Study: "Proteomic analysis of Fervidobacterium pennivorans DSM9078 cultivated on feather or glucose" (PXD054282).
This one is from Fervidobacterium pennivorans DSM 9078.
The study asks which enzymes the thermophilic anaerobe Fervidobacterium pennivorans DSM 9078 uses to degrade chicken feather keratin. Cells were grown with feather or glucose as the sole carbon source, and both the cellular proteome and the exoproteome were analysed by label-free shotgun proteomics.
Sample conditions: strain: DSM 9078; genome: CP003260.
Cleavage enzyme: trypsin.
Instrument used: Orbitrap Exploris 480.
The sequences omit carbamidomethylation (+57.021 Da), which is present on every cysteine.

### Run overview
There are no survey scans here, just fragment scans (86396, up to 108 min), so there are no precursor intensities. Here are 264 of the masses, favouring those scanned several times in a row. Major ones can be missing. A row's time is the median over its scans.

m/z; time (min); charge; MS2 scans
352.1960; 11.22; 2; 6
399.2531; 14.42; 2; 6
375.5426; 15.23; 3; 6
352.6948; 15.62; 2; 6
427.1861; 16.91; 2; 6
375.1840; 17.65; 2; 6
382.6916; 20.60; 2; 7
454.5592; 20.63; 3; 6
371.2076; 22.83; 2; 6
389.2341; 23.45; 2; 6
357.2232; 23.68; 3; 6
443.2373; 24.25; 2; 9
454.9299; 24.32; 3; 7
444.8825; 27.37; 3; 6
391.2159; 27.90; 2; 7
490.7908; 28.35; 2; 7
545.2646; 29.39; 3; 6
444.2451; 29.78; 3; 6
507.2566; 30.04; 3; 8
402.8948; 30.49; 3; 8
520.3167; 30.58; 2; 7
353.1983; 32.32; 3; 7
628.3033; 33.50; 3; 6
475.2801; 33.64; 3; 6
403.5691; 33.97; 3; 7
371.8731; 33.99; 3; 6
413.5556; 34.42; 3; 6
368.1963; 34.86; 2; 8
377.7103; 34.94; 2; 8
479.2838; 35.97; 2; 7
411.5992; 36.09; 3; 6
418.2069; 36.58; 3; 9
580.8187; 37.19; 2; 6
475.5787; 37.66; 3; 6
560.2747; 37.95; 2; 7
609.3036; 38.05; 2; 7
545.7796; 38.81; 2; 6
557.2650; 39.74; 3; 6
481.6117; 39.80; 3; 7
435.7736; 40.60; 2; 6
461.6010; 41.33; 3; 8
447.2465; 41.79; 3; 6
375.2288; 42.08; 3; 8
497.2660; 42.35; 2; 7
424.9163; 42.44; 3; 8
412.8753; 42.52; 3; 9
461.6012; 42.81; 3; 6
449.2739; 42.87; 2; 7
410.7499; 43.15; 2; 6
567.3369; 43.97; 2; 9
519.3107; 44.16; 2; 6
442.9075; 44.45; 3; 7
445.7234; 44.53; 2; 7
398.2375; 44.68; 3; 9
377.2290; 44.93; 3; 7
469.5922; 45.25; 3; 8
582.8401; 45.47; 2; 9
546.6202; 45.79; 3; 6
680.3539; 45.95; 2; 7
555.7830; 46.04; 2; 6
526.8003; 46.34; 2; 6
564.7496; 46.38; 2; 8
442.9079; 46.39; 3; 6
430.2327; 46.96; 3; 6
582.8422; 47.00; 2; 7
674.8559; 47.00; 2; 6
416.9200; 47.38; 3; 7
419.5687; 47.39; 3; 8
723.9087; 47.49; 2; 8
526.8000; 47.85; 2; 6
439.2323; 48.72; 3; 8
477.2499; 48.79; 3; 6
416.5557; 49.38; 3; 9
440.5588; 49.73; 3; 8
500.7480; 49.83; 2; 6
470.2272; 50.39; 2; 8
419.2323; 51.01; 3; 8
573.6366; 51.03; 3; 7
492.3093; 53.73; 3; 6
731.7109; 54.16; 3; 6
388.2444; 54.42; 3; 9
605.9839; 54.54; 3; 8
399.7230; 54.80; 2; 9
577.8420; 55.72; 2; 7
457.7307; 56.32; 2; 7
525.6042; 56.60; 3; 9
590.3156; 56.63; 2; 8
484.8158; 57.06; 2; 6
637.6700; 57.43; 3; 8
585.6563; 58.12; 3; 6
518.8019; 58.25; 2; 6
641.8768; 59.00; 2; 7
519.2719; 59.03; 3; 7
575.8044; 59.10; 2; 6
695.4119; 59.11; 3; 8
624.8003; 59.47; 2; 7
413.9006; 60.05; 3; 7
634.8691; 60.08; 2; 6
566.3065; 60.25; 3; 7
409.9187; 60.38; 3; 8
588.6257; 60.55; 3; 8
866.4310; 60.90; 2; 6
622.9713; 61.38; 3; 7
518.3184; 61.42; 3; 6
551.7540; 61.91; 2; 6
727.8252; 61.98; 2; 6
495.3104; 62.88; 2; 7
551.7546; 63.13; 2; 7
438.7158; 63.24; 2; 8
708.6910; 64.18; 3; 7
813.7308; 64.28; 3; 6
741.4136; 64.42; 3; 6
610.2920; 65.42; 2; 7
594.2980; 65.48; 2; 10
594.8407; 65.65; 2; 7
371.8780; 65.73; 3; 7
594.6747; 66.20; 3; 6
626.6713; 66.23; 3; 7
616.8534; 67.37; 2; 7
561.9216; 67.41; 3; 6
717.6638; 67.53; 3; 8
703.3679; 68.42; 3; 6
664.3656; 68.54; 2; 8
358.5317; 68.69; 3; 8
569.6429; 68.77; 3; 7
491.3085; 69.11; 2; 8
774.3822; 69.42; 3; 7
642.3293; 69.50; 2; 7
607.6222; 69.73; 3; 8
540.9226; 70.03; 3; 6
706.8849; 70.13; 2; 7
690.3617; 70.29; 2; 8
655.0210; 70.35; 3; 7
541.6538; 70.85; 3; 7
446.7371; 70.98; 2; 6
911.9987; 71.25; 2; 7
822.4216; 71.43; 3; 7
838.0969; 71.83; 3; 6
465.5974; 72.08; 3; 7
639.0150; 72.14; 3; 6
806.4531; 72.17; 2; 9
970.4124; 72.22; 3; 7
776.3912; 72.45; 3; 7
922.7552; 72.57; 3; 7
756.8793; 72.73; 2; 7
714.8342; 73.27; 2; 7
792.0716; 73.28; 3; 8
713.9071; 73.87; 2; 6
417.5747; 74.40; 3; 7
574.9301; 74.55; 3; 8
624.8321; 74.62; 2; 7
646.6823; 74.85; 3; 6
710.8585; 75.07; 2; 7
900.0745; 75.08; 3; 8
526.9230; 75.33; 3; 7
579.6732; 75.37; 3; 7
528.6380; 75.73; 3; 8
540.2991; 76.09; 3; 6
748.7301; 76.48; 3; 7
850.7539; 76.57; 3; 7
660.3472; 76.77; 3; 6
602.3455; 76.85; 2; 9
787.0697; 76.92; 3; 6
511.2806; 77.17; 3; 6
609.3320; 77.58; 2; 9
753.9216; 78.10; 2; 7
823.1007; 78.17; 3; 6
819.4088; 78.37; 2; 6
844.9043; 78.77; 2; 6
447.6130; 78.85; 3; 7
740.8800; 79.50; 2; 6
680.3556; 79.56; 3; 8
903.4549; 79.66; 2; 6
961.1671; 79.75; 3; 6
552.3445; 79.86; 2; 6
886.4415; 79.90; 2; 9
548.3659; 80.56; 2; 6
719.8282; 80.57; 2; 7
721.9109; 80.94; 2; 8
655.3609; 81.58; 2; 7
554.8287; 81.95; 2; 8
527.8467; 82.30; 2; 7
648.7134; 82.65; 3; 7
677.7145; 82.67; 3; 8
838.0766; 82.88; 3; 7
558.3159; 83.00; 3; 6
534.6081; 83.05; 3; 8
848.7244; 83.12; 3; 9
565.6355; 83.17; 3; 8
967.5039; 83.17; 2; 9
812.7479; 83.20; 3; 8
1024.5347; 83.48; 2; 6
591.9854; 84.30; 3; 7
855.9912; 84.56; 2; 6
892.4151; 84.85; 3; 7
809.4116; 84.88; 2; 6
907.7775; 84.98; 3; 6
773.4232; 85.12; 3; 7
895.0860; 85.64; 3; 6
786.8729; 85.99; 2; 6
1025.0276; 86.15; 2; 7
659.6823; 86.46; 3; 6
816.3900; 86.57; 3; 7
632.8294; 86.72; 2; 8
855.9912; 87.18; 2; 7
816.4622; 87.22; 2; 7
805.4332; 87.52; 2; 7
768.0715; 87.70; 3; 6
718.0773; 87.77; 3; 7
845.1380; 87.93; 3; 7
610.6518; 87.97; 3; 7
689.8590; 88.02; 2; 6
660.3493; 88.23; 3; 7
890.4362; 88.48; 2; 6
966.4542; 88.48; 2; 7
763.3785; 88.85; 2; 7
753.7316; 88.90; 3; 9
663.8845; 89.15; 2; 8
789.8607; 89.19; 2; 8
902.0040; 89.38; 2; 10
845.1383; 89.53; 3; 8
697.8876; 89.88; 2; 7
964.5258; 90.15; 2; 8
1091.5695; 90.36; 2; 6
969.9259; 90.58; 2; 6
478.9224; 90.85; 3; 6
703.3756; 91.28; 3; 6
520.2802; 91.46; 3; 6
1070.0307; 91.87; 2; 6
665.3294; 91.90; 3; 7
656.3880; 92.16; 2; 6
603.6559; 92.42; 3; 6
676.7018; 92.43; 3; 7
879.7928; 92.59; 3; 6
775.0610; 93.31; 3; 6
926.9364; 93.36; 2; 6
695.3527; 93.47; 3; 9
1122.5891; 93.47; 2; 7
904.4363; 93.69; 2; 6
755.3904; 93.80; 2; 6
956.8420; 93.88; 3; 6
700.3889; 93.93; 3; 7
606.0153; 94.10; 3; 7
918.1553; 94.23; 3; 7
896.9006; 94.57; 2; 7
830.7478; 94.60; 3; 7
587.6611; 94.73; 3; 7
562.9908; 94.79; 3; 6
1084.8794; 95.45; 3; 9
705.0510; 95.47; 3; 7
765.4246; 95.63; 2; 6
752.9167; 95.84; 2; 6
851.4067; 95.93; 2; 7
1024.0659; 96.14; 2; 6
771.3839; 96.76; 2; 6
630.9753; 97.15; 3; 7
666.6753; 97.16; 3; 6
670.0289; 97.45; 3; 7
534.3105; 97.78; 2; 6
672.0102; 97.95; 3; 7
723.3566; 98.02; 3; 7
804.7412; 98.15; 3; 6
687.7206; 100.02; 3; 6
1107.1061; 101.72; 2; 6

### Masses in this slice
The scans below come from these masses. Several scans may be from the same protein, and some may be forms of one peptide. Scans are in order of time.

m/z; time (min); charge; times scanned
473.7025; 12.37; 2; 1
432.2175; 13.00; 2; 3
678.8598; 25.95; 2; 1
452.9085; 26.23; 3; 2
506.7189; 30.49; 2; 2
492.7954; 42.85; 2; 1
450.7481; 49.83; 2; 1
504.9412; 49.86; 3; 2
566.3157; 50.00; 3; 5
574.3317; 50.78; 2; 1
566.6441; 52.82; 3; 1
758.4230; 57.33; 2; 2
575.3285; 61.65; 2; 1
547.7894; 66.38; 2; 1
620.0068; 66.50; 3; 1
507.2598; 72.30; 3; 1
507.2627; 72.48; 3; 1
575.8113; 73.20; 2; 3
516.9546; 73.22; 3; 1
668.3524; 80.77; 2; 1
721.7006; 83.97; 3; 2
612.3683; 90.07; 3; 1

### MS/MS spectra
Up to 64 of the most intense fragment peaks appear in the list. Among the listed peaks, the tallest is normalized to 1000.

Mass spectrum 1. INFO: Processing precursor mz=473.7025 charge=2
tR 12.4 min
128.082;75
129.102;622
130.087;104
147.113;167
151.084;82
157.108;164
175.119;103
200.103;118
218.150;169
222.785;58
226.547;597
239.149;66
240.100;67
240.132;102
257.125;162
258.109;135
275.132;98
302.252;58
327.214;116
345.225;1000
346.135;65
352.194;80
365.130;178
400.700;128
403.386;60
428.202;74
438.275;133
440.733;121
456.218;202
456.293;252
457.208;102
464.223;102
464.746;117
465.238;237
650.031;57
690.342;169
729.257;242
Ranking: none found

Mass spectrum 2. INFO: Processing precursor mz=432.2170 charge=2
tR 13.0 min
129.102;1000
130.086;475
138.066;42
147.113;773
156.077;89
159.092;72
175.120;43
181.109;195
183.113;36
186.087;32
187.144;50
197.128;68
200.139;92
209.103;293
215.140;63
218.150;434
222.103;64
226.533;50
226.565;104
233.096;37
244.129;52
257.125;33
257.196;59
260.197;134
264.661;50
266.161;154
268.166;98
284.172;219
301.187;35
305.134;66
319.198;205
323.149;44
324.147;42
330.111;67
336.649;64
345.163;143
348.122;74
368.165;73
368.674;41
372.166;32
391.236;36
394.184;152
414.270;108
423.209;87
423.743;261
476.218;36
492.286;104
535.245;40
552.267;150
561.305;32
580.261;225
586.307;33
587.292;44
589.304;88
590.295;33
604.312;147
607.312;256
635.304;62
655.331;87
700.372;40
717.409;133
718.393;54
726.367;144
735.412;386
Ranking: {"HANAWHK": "99%"}
Explained peaks: y1-H2O+ at 129.102, y1+ at 147.113, y1-NH3+ at 130.086, b2+ at 209.103, b5+ at 580.261, y2+ at 284.172, a2+ at 181.109, y2-H2O+ at 266.161, b4+ at 394.184, a5+ at 552.267, y6+ at 726.367, y5+ at 655.331, p-H2O++ at 423.209, W immonium at 159.092, b3-H2O+ at 305.134, b3+ at 323.149, internal ANA at 257.125, internal NAW at 372.166
Probably mixed in: KKDTMIK, charge 2, m/z 432.25; its peaks: b2+ at 257.196, y2+ at 260.197, y3+ at 391.236, y4+ at 492.286, b5+ at 604.312, y5+ at 607.312, y6+ at 735.412

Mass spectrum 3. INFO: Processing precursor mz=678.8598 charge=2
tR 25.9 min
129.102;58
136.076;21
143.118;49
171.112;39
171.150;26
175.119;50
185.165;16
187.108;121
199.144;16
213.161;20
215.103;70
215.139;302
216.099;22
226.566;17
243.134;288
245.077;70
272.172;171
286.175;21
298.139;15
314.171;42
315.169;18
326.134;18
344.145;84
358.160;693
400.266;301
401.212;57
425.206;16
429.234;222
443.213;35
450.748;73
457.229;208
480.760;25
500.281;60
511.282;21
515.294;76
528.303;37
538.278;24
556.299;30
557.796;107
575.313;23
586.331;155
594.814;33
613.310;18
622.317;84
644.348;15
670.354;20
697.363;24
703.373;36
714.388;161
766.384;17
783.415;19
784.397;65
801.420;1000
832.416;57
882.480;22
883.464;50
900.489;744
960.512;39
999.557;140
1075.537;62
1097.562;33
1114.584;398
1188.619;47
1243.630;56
Ranking: {"LEDVVSQADKPR": "99%"}
Explained peaks: y7+ at 801.420, y8+ at 900.489, b3+ at 358.160, y10+ at 1114.584, a2+ at 215.139, y3+ at 400.266, b2+ at 243.134, a4+ at 429.234, b4+ at 457.229, y2+ at 272.172, y6+ at 714.388, y5+ at 586.331, y9+ at 999.557, internal VS at 187.108, y10++ at 557.796, y11++ at 622.317, internal EDV at 344.145, y4+ at 515.294, y8++ at 450.748, internal ED at 245.077, internal DV at 215.103, y7-NH3+ at 784.397, y9++ at 500.281, y7++ at 401.212, y11+ at 1243.630, y1+ at 175.119, y8-NH3+ at 883.464, internal DVV at 314.171, a5+ at 528.303, internal EDVV at 443.213, y10-NH3+ at 1097.562, b5+ at 556.299, internal VV-CO at 171.150, y6-NH3+ at 697.363, internal SQ at 216.099, y8-H2O+ at 882.480, internal VVS at 286.175, y7-H2O+ at 783.415, internal EDV-H2O at 326.134, y11-H2O++ at 613.310, internal VV at 199.144

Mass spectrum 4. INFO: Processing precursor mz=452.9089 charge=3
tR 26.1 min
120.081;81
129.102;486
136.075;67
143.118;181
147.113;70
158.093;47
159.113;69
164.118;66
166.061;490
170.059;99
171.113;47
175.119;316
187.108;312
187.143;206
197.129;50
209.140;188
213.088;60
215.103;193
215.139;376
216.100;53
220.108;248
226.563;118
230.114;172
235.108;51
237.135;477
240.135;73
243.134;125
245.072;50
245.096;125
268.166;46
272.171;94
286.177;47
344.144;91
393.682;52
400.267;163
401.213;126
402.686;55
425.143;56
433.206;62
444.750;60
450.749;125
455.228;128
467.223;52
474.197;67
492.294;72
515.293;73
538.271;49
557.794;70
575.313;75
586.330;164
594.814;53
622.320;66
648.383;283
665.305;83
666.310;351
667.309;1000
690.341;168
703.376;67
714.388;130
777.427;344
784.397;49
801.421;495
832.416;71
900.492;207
The same neutral mass as scan 3, at another charge and at about the same time. Recurring here: that scan's y5+, y6+, y7+, y7++, y8+, y8++, y10++ and y11++.
Ranking: {"LEDVVSQADKPR": "99%"}
Explained peaks: y7+ at 801.421, a2+ at 215.139, y1+ at 175.119, y8+ at 900.492, y5+ at 586.330, y3+ at 400.267, y6+ at 714.388, y7++ at 401.213, y8++ at 450.749, b2+ at 243.134, y2+ at 272.171, internal EDV at 344.144, y4+ at 515.293, y10++ at 557.794, y11++ at 622.320, y7-NH3+ at 784.397, y1-NH3+ at 158.093, internal VVS at 286.177, internal VVS-H2O at 268.166

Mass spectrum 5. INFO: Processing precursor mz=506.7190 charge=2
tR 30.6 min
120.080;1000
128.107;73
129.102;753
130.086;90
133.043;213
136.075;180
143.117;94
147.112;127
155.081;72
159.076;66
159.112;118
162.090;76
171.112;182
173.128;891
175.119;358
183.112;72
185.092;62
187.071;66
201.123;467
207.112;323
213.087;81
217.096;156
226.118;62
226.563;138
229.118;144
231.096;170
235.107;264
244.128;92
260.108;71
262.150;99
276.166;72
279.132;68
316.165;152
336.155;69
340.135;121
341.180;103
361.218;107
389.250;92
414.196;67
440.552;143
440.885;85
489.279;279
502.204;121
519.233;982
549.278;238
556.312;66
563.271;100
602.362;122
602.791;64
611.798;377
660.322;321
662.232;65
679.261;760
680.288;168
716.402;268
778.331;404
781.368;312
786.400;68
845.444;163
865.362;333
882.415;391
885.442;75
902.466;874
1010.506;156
Ranking: {"FSVCPSCR": "99%"}
Explained peaks: F immonium at 120.080, y4+ at 519.233, y5+ at 679.261, y6+ at 778.331, y1+ at 175.119, y7+ at 865.362, a2+ at 207.112, b2+ at 235.107, C(cam) immonium at 133.043, b2-H2O+ at 217.096, b3-H2O+ at 316.165, y5++ at 340.135, y4-NH3+ at 502.204, y5-NH3+ at 662.232
Probably mixed in: TVPPDKTTMCITR, charge 3, m/z 507.26; its peaks: b2+ at 201.123, y2+ at 276.166, y3+ at 389.250, y4+ at 549.278, y6+ at 781.368, y7+ at 882.415, y8+ at 1010.506

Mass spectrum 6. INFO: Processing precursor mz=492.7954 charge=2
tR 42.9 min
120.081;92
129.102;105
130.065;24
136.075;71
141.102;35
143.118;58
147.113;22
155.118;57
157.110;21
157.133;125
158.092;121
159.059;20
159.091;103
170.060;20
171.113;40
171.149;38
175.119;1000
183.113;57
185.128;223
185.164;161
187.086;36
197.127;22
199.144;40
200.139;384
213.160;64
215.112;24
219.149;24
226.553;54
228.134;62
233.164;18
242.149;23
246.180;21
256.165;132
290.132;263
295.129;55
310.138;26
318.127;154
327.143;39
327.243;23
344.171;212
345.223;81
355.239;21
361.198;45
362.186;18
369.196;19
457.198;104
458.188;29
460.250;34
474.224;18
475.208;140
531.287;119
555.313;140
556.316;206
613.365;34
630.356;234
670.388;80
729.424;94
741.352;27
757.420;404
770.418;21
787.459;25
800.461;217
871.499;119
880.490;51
Ranking: {"IAAVVADVAR": "99%"}
Explained peaks: y1+ at 175.119, y6+ at 630.356, b2+ at 185.128, y8+ at 800.461, b3+ at 256.165, a2+ at 157.133, y1-NH3+ at 158.092, y9+ at 871.499, y5+ at 531.287, y7+ at 729.424, y3+ at 345.223, y4+ at 460.250, internal AAV at 242.149, y1-H2O+ at 157.110

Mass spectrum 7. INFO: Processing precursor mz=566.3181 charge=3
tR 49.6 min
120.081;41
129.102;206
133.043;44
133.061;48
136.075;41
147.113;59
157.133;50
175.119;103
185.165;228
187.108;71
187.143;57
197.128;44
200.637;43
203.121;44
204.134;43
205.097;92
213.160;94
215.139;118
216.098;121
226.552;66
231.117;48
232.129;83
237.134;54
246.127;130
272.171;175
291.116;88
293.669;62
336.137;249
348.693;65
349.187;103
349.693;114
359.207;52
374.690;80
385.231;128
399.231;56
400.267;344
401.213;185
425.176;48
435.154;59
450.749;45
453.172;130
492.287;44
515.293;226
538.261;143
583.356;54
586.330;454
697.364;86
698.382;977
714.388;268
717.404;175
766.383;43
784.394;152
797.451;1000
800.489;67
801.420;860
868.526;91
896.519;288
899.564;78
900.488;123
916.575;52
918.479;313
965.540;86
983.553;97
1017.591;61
Compared with scan 3, this peptide measures about 340.23 Da heavier. The peaks in common include scan 3's y3+, y4+, y5+, y6+, y7+, y7++, y8+ and y8++. Shifted by that mass: scan 3's b2+ to 583.356 (b5+ here), b3+ to 698.382 (b6+ here), b4+ to 797.451 (b7+ here), b5+ to 896.519 (b8+ here).
Ranking: {"ALRLEDVVSQADKPR": "99%"}
Explained peaks: b7+ at 797.451, b6+ at 698.382, y7+ at 801.420, y5+ at 586.330, y3+ at 400.267, b8+ at 896.519, y6+ at 714.388, y4+ at 515.293, y7++ at 401.213, y2+ at 272.171, y7-NH3+ at 784.394, y8+ at 900.488, internal SQ at 216.098, b6++ at 349.693, y6-NH3++ at 349.187, y1+ at 175.119, b9+ at 983.553, a8+ at 868.526, y6-NH3+ at 697.364, b9-H2O+ at 965.540, internal VS at 187.108, y6-H2O++ at 348.693, y5++ at 293.669, b7++ at 399.231, b5+ at 583.356, a2+ at 157.133, y8++ at 450.749, y3++ at 200.637

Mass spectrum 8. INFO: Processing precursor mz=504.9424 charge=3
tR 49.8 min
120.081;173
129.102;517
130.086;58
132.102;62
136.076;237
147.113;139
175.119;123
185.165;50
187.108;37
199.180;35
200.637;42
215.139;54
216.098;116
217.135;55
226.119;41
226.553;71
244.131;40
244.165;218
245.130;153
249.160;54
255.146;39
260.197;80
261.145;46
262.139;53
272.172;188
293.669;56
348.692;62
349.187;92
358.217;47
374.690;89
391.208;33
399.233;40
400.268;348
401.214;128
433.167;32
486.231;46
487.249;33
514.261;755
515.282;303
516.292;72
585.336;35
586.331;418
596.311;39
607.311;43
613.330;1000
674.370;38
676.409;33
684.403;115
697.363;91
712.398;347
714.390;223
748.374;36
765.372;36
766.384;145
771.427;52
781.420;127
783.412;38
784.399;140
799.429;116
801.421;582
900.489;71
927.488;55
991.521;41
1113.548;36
Against scan 3, the neutral mass is about 156.10 Da heavier. Recurring here: that scan's y1+, y2+, y3+, y5+, y6+, y7+, y7++ and y8+. Moved by the same mass: that scan's b2+ to 399.233 (b3+ here), b3+ to 514.261 (b4+ here), b4+ to 613.330 (b5+ here), b5+ to 712.398 (b6+ here).
Ranking: {"RLEDVVSQADKPR": "99%"}
Explained peaks: b5+ at 613.330, b4+ at 514.261, y7+ at 801.421, y5+ at 586.331, y3+ at 400.268, b6+ at 712.398, y6+ at 714.390, y2+ at 272.172, y7-NH3+ at 784.399, y7++ at 401.214, b7-H2O+ at 781.420, y1+ at 175.119, internal SQ at 216.098, b7+ at 799.429, a6+ at 684.403, y6-NH3++ at 349.187, y6-NH3+ at 697.363, y8+ at 900.489, y6-H2O++ at 348.692, y5++ at 293.669, b8+ at 927.488, y3++ at 200.637, b3+ at 399.233, internal DK at 244.131, y2-NH3+ at 255.146, y7-H2O+ at 783.412, internal VS at 187.108, b10+ at 1113.548, a5+ at 585.336

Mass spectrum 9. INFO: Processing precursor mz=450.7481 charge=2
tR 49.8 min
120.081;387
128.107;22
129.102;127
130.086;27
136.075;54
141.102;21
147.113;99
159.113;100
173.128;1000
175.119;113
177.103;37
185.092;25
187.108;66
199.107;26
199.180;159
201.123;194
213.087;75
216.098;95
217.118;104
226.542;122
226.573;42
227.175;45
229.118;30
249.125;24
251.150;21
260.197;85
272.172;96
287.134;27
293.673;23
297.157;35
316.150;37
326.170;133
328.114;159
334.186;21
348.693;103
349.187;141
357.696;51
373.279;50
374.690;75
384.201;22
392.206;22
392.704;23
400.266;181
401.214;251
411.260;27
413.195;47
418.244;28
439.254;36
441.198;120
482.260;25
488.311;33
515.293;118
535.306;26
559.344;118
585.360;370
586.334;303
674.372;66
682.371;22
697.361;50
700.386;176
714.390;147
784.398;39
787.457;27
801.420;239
Against scan 4, the neutral mass is about 456.22 Da lighter. Shared peaks include scan 4's y1+, y2+, y3+, y4+, y5+, y6+, y7+ and y7++.
Ranking: {"VSQADKPR": "99%"}
Explained peaks: y5+ at 586.334, y7++ at 401.214, y7+ at 801.420, y3+ at 400.266, y6+ at 714.390, y6-NH3++ at 349.187, y4+ at 515.293, y1+ at 175.119, y6-H2O++ at 348.693, a2+ at 159.113, y2+ at 272.172, b2+ at 187.108, y6++ at 357.696, y6-NH3+ at 697.361, y7-NH3+ at 784.398, b3-H2O+ at 297.157, internal SQA at 287.134, y5++ at 293.673, y7-NH3++ at 392.704, y7-H2O++ at 392.206

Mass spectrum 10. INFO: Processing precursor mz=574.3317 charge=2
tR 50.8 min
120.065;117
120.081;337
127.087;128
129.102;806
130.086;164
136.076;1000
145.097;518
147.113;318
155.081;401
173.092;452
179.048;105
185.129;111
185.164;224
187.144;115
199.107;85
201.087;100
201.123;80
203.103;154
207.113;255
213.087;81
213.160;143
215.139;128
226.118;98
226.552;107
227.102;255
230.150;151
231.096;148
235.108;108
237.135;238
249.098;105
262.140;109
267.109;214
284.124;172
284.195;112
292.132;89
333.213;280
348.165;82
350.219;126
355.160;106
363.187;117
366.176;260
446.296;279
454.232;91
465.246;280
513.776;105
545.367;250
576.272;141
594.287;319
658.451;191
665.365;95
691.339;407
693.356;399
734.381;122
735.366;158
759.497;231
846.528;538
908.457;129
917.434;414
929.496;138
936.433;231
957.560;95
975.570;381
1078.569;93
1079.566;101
Ranking: {"ATESTLVLSVK": "99%"}
Explained peaks: y1-H2O+ at 129.102, y8+ at 846.528, a2+ at 145.097, b2+ at 173.092, b2-H2O+ at 155.081, y9+ at 975.570, y1+ at 147.113, y3+ at 333.213, y4+ at 446.296, y5+ at 545.367, y7+ at 759.497, y6+ at 658.451, b3-H2O+ at 284.124, y1-NH3+ at 130.086, y9-H2O+ at 957.560

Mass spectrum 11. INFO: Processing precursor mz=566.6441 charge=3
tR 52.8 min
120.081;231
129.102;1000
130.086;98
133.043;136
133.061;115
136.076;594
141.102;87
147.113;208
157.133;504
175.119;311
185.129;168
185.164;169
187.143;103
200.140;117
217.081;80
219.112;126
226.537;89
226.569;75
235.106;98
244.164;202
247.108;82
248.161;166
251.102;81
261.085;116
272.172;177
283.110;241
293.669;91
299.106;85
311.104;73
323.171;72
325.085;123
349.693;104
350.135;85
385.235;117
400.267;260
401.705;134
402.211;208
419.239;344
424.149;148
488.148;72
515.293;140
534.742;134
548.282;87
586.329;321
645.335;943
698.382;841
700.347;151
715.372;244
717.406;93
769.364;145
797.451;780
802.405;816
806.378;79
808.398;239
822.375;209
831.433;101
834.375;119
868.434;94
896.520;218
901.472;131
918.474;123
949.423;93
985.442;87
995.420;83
Against scan 7, the neutral mass is about 0.98 Da heavier. Shared peaks include scan 7's b7+, b8+, y1+, y2+, y3+, y4+, y5+ and y5++. Shifted by that mass, divided by the ion's charge: scan 7's y6+ to 715.372, y7+ to 802.405, y7++ to 401.705, y8+ to 901.472.
Ranking: {"ALRLEDVVSQ(deam)ADKPR": "99%"}
Explained peaks: b6+ at 698.382, y7+ at 802.405, b7+ at 797.451, a2+ at 157.133, y5+ at 586.329, y1+ at 175.119, y3+ at 400.267, y6+ at 715.372, b8+ at 896.520, y2+ at 272.172, b2+ at 185.129, y4+ at 515.293, y7++ at 401.705, y8+ at 901.472, b6++ at 349.693, y5++ at 293.669, b10-NH3++ at 548.282

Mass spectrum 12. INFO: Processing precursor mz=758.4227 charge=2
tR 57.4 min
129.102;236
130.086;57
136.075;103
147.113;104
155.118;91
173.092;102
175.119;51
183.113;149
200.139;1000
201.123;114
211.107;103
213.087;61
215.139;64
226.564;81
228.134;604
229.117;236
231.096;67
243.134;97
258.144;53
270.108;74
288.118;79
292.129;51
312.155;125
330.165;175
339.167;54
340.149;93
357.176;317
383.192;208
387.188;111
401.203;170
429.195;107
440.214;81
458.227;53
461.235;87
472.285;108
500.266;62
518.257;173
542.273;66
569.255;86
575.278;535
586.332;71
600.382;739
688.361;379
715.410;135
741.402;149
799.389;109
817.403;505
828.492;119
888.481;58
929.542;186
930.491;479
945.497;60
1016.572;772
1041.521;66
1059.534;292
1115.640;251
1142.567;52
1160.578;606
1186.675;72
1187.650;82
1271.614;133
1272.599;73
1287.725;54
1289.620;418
Ranking: unassigned
Part of the spectrum fits: NLETEIELGGGQEK, charge 2, m/z 758.88; its peaks: y1+ at 147.113, b2+ at 228.134, b3+ at 357.176, b4+ at 458.227, y4+ at 461.235, y5+ at 518.257, y6+ at 575.278, y7+ at 688.361, y8+ at 817.403, y9+ at 930.491, y10+ at 1059.534, y11+ at 1160.578, y12+ at 1289.620

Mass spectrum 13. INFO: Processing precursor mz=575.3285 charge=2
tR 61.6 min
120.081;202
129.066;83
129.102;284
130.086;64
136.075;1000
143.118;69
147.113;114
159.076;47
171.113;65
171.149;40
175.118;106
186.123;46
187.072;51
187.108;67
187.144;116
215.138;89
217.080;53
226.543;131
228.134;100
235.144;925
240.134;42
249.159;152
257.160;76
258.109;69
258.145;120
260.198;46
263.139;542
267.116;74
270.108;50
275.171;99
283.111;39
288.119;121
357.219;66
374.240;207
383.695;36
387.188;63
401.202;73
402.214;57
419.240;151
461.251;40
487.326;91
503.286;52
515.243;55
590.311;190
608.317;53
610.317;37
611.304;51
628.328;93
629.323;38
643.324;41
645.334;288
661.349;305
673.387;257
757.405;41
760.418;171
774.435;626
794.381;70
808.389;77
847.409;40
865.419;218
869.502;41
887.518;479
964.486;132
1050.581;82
Ranking: {"VYITGELNLK": "99%"}
Explained peaks: Y immonium at 136.075, a2+ at 235.144, y7+ at 774.435, b2+ at 263.139, y8+ at 887.518, y1-H2O+ at 129.102, y6+ at 673.387, y3+ at 374.240, internal TGE at 288.119, internal IT-CO at 187.144, y1+ at 147.113, internal LN at 228.134, y4+ at 487.326, internal IT at 215.138, y9+ at 1050.581, internal ITGE at 401.202, y1-NH3+ at 130.086, internal GE at 187.072, internal TGE-H2O at 270.108, internal TG at 159.076, y2+ at 260.198, y7-NH3+ at 757.405, y8-H2O+ at 869.502

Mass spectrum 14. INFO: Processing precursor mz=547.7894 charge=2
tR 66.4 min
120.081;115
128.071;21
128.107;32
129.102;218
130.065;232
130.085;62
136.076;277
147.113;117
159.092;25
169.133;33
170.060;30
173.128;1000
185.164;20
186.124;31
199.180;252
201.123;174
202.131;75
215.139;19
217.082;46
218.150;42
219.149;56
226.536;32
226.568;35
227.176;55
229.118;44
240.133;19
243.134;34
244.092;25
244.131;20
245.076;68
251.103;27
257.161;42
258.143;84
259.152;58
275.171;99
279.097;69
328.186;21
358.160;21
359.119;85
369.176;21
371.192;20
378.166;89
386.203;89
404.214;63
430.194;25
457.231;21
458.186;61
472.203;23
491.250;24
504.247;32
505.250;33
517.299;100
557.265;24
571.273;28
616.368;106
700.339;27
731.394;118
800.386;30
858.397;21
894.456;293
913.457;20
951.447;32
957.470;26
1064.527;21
Ranking: no reliable match

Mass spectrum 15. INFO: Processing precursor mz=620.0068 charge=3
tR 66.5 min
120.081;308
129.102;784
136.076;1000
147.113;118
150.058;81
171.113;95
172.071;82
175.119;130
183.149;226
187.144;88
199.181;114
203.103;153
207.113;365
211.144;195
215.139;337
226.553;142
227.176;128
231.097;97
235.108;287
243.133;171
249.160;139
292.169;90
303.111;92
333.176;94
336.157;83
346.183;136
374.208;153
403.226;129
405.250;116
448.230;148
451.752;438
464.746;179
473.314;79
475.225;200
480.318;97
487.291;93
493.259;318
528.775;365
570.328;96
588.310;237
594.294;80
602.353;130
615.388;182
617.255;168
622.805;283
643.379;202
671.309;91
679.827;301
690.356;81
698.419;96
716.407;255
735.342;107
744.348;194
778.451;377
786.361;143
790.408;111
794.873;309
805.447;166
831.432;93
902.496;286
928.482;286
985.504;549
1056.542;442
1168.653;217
Ranking: {"LEGPGHVPLNEIELNVK": "70%"}
Explained peaks: y1-H2O+ at 129.102, a2+ at 215.139, y10+ at 1168.653, b2+ at 243.133, y5+ at 602.353, y1+ at 147.113, b7+ at 690.356, y4+ at 473.314

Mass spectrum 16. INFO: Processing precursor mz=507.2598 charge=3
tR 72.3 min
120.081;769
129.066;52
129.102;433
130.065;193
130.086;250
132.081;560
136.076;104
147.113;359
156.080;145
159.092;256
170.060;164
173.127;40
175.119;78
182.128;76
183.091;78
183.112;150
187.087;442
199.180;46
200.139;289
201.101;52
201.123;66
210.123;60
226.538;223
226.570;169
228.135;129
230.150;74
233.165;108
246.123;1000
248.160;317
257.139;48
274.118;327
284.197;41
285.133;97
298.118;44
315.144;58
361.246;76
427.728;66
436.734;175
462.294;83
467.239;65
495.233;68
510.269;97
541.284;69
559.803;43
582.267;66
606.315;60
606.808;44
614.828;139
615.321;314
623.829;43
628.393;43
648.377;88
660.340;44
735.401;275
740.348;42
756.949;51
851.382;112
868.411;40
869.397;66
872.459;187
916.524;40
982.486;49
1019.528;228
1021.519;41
Ranking: {"SWQVFHSWTLTK": "99%"}
Explained peaks: a2+ at 246.123, F immonium at 120.081, y1-H2O+ at 129.102, y1+ at 147.113, b2+ at 274.118, y2+ at 248.160, y10-NH3++ at 615.321, internal QV-CO at 200.139, y6+ at 735.401, W immonium at 159.092, y1-NH3+ at 130.086, y8+ at 1019.528, y7+ at 872.459, y7++ at 436.734, y10-H2O++ at 614.828, internal QV at 228.135, y8++ at 510.269, internal FH at 285.133, y5+ at 648.377, y4+ at 462.294, y3+ at 361.246, y2-H2O+ at 230.150, y7-H2O++ at 427.728, internal WQ at 315.144, internal FH-CO at 257.139, y10++ at 623.829, y9++ at 559.803

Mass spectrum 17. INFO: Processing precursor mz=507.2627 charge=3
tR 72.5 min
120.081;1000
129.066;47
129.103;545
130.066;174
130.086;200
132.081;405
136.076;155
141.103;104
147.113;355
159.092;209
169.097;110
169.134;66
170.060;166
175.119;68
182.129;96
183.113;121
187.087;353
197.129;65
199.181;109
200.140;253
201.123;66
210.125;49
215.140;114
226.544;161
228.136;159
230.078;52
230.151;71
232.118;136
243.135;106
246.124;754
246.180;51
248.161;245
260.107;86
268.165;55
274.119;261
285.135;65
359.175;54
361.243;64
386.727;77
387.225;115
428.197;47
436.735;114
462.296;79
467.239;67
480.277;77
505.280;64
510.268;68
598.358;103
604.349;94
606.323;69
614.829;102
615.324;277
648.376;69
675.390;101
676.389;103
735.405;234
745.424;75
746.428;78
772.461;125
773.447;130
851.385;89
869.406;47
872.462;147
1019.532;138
The same precursor as scan 16 and at about the same time. Shared peaks include that scan's y3+, y4+, y5+, y6+, y7+, y7++, y8+ and y8++.
Ranking: {"SWQVFHSWTLTK": "99%"}
Explained peaks: F immonium at 120.081, a2+ at 246.124, y1-H2O+ at 129.103, y1+ at 147.113, y10-NH3++ at 615.324, b2+ at 274.119, y2+ at 248.161, y6+ at 735.405, W immonium at 159.092, y1-NH3+ at 130.086, y7+ at 872.462, y8+ at 1019.532, y7++ at 436.735, internal TL at 215.140, y10-H2O++ at 614.829, y4+ at 462.296, y2-H2O+ at 230.151, y5+ at 648.376, y8++ at 510.268, internal TL-H2O at 197.129, internal FH at 285.135, y3+ at 361.243, b7-NH3++ at 428.197
Probably mixed in: NLKLEFPAVCVVK, charge 3, m/z 506.29; its peaks: b2+ at 228.136, y2+ at 246.180, y4+ at 505.280, b5+ at 598.358, y5+ at 604.349, y6+ at 675.390, b6+ at 745.424

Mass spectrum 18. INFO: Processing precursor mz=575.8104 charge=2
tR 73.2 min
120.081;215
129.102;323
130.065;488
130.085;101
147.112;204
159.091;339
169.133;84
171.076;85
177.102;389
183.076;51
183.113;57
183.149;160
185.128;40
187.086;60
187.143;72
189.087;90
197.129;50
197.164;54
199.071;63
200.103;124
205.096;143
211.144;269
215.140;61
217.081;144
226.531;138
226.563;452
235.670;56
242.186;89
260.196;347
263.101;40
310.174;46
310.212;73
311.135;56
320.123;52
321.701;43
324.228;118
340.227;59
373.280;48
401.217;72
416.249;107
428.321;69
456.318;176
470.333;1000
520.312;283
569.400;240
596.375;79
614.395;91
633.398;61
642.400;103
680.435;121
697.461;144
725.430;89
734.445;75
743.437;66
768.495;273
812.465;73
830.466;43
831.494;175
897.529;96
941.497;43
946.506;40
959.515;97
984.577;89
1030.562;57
Ranking: no reliable match
Part of the spectrum fits: KITIWTSEAQVPILK, charge 3, m/z 576.34; its peaks: y1+ at 147.112, b2+ at 242.186, y2+ at 260.196, y3+ at 373.280, b4+ at 456.318, y4+ at 470.333, y5+ at 569.400, b5+ at 642.400, y6+ at 697.461, y7+ at 768.495, b8+ at 959.515, y9+ at 984.577, b9+ at 1030.562

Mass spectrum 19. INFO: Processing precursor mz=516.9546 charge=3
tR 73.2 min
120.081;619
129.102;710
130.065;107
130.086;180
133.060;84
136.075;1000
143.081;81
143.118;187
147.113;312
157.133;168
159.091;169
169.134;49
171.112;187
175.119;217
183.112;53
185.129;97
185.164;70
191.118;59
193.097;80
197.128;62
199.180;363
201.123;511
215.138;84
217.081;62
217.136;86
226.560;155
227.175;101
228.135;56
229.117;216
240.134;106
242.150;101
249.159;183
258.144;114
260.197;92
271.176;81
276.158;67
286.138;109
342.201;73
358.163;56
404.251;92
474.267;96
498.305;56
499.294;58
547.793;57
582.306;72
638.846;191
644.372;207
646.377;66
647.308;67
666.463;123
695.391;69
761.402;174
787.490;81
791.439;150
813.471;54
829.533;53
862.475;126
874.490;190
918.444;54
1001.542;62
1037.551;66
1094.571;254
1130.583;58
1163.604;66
Ranking: {"ILDIGYLDEIKEK": "99%"}
Explained peaks: Y immonium at 136.075, y1-H2O+ at 129.102, a2+ at 199.180, y1+ at 147.113, y9+ at 1094.571, y7+ at 874.490, y1-NH3+ at 130.086, y6+ at 761.402, y2-H2O+ at 258.144, internal DIG at 286.138, b2+ at 227.175, y3+ at 404.251, b3+ at 342.201, y2+ at 276.158, y8+ at 1037.551, y5+ at 646.377, y9++ at 547.793, internal LDE at 358.163
Probably mixed in: GLAFGLGIER, charge 2, m/z 516.80; its peaks: b2+ at 171.112, y1+ at 175.119, b3+ at 242.150, y4+ at 474.267, y6+ at 644.372, y7+ at 791.439, y8+ at 862.475

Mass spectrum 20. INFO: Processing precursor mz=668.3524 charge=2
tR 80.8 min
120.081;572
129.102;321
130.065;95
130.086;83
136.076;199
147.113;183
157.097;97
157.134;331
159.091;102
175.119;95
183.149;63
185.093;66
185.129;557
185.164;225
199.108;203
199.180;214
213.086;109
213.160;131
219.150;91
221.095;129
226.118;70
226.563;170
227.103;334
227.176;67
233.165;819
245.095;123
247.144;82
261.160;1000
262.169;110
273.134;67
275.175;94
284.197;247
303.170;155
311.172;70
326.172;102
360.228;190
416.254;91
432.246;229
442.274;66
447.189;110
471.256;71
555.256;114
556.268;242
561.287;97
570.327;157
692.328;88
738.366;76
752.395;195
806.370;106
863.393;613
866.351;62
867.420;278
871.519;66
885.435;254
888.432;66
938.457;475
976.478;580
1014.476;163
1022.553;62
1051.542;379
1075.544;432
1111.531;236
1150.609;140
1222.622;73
Ranking: {"IFVLGNMEGLDK": "99%"}
Explained peaks: b2+ at 261.160, a2+ at 233.165, y8+ at 863.393, y9+ at 976.478, F immonium at 120.081, y10+ at 1075.544, y1-H2O+ at 129.102, y4+ at 432.246, b3+ at 360.228, y1+ at 147.113, y7+ at 806.370, y5+ at 561.287, y6+ at 692.328, y1-NH3+ at 130.086, y11+ at 1222.622
Probably mixed in: ALVLADSLEFTR, charge 2, m/z 667.87; its peaks: y1+ at 175.119, b2+ at 185.129, b3+ at 284.197, y6+ at 752.395, y7+ at 867.420, y8+ at 938.457, y9+ at 1051.542, y10+ at 1150.609

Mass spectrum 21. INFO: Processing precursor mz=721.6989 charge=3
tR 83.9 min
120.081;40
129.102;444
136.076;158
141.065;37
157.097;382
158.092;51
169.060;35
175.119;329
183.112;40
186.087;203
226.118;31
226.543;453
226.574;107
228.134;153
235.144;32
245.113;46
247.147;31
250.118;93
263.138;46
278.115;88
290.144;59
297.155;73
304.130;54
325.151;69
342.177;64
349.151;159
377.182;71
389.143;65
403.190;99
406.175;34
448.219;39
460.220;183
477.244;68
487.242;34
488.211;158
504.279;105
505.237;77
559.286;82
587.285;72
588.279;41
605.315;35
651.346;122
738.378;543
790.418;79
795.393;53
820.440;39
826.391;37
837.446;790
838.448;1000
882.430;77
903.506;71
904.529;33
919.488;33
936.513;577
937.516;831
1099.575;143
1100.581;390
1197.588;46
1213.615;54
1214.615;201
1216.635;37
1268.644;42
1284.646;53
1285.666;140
Ranking: unassigned
Part of the spectrum fits: GVANYVVSFTLDR, charge 2, m/z 720.88; its peaks: b2+ at 157.097, y1+ at 175.119, b3+ at 228.134, y2+ at 290.144, b4+ at 342.177, y4+ at 504.279, b5+ at 505.237, y5+ at 651.346, y6+ at 738.378, y7+ at 837.446, y8+ at 936.513, y9+ at 1099.575, y10+ at 1213.615

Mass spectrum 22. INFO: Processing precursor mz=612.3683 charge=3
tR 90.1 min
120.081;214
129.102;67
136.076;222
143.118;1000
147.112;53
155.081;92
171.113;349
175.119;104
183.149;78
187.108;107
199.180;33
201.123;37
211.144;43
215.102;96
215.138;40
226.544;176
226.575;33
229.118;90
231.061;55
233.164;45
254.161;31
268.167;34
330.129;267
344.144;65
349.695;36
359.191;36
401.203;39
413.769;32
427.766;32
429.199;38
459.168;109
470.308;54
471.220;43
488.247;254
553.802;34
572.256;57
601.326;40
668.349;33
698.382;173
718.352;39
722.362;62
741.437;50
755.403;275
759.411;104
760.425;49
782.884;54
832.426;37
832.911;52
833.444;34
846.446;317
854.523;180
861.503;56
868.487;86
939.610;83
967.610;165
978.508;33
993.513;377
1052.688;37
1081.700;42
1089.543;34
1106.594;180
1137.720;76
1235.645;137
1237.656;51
Ranking: {"IGLGRPIFLLGPLPTDR": "98%"}
Explained peaks: a2+ at 143.118, b2+ at 171.113, y7+ at 755.403, y4+ at 488.247, F immonium at 120.081, b8+ at 854.523, y6+ at 698.382, b9+ at 967.610, y1+ at 175.119, internal GP at 155.081, y8+ at 868.487, a9+ at 939.610, internal PI-CO at 183.149, b11+ at 1137.720, y16++ at 861.503, y4-NH3+ at 471.220, internal PI at 211.144, y5+ at 601.326, y6++ at 349.695, internal LGP at 268.167, b8++ at 427.766, internal RP at 254.161
Probably mixed in: GIVDDVELFSFPRPDK, charge 3, m/z 611.98; its peaks: y1+ at 147.112, y3+ at 359.191, y6+ at 759.411, y7+ at 846.446, y8+ at 993.513, y9+ at 1106.594, y10+ at 1235.645

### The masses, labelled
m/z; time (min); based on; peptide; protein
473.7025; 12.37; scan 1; unlabelled; -
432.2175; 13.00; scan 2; HANAWHK; rpmI
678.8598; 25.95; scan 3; LEDVVSQADKPR; rpmI
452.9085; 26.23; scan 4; LEDVVSQADKPR; rpmI
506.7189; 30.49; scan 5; FSVCPSCR; Prepilin signal peptidase PulO-like peptidase (H9UCX4)
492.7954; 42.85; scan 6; IAAVVADVAR; thiC
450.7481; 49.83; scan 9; VSQADKPR; rpmI
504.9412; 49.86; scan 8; RLEDVVSQADKPR; rpmI
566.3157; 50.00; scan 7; ALRLEDVVSQADKPR; rpmI
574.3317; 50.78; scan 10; ATESTLVLSVK; ABC-type multidrug transport system, ATPase component (H9UBQ8)
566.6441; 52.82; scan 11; ALRLEDVVSQ(deam)ADKPR; rpmI
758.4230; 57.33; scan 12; unlabelled; -
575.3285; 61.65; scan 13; VYITGELNLK; Uncharacterized protein (H9UCF1)
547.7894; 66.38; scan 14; unlabelled; -
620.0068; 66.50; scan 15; LEGPGHVPLNEIELNVK (uncertain); thiC, if the peptide is right
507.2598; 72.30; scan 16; SWQVFHSWTLTK; Uncharacterized protein (H9UCF1)
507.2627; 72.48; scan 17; SWQVFHSWTLTK; Uncharacterized protein (H9UCF1)
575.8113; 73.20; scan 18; unlabelled; -
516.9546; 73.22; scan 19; ILDIGYLDEIKEK; ABC-type multidrug transport system, ATPase component (H9UBQ8)
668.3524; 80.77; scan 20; IFVLGNMEGLDK; Uncharacterized protein (H9UCF1)
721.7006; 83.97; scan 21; unlabelled; -
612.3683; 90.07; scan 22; IGLGRPIFLLGPLPTDR; thiC

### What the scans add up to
- Scans 2, 3, 4, 7, 8, 9 and 11: 5 peptides of Large ribosomal subunit protein bL35 (rpmI, H9UA50). These scans cover residues 28-34 and 45-59 of its 67 residues.
- Scans 6 and 22: 2 peptides of Phosphomethylpyrimidine synthase (thiC, H9UB77). These scans cover residues 285-301 and 351-360 of its 427 residues. Scan 15 may belong here too.
- Scans 10 and 19: 2 peptides of ABC-type multidrug transport system, ATPase component (Ferpe_0835, H9UBQ8). These scans cover residues 2-12 and 200-212 of its 274 residues.
- Scans 13, 16, 17 and 20: 3 peptides of Uncharacterized protein (Ferpe_1089, H9UCF1). These scans cover residues 204-215, 296-307 and 315-324 of its 377 residues.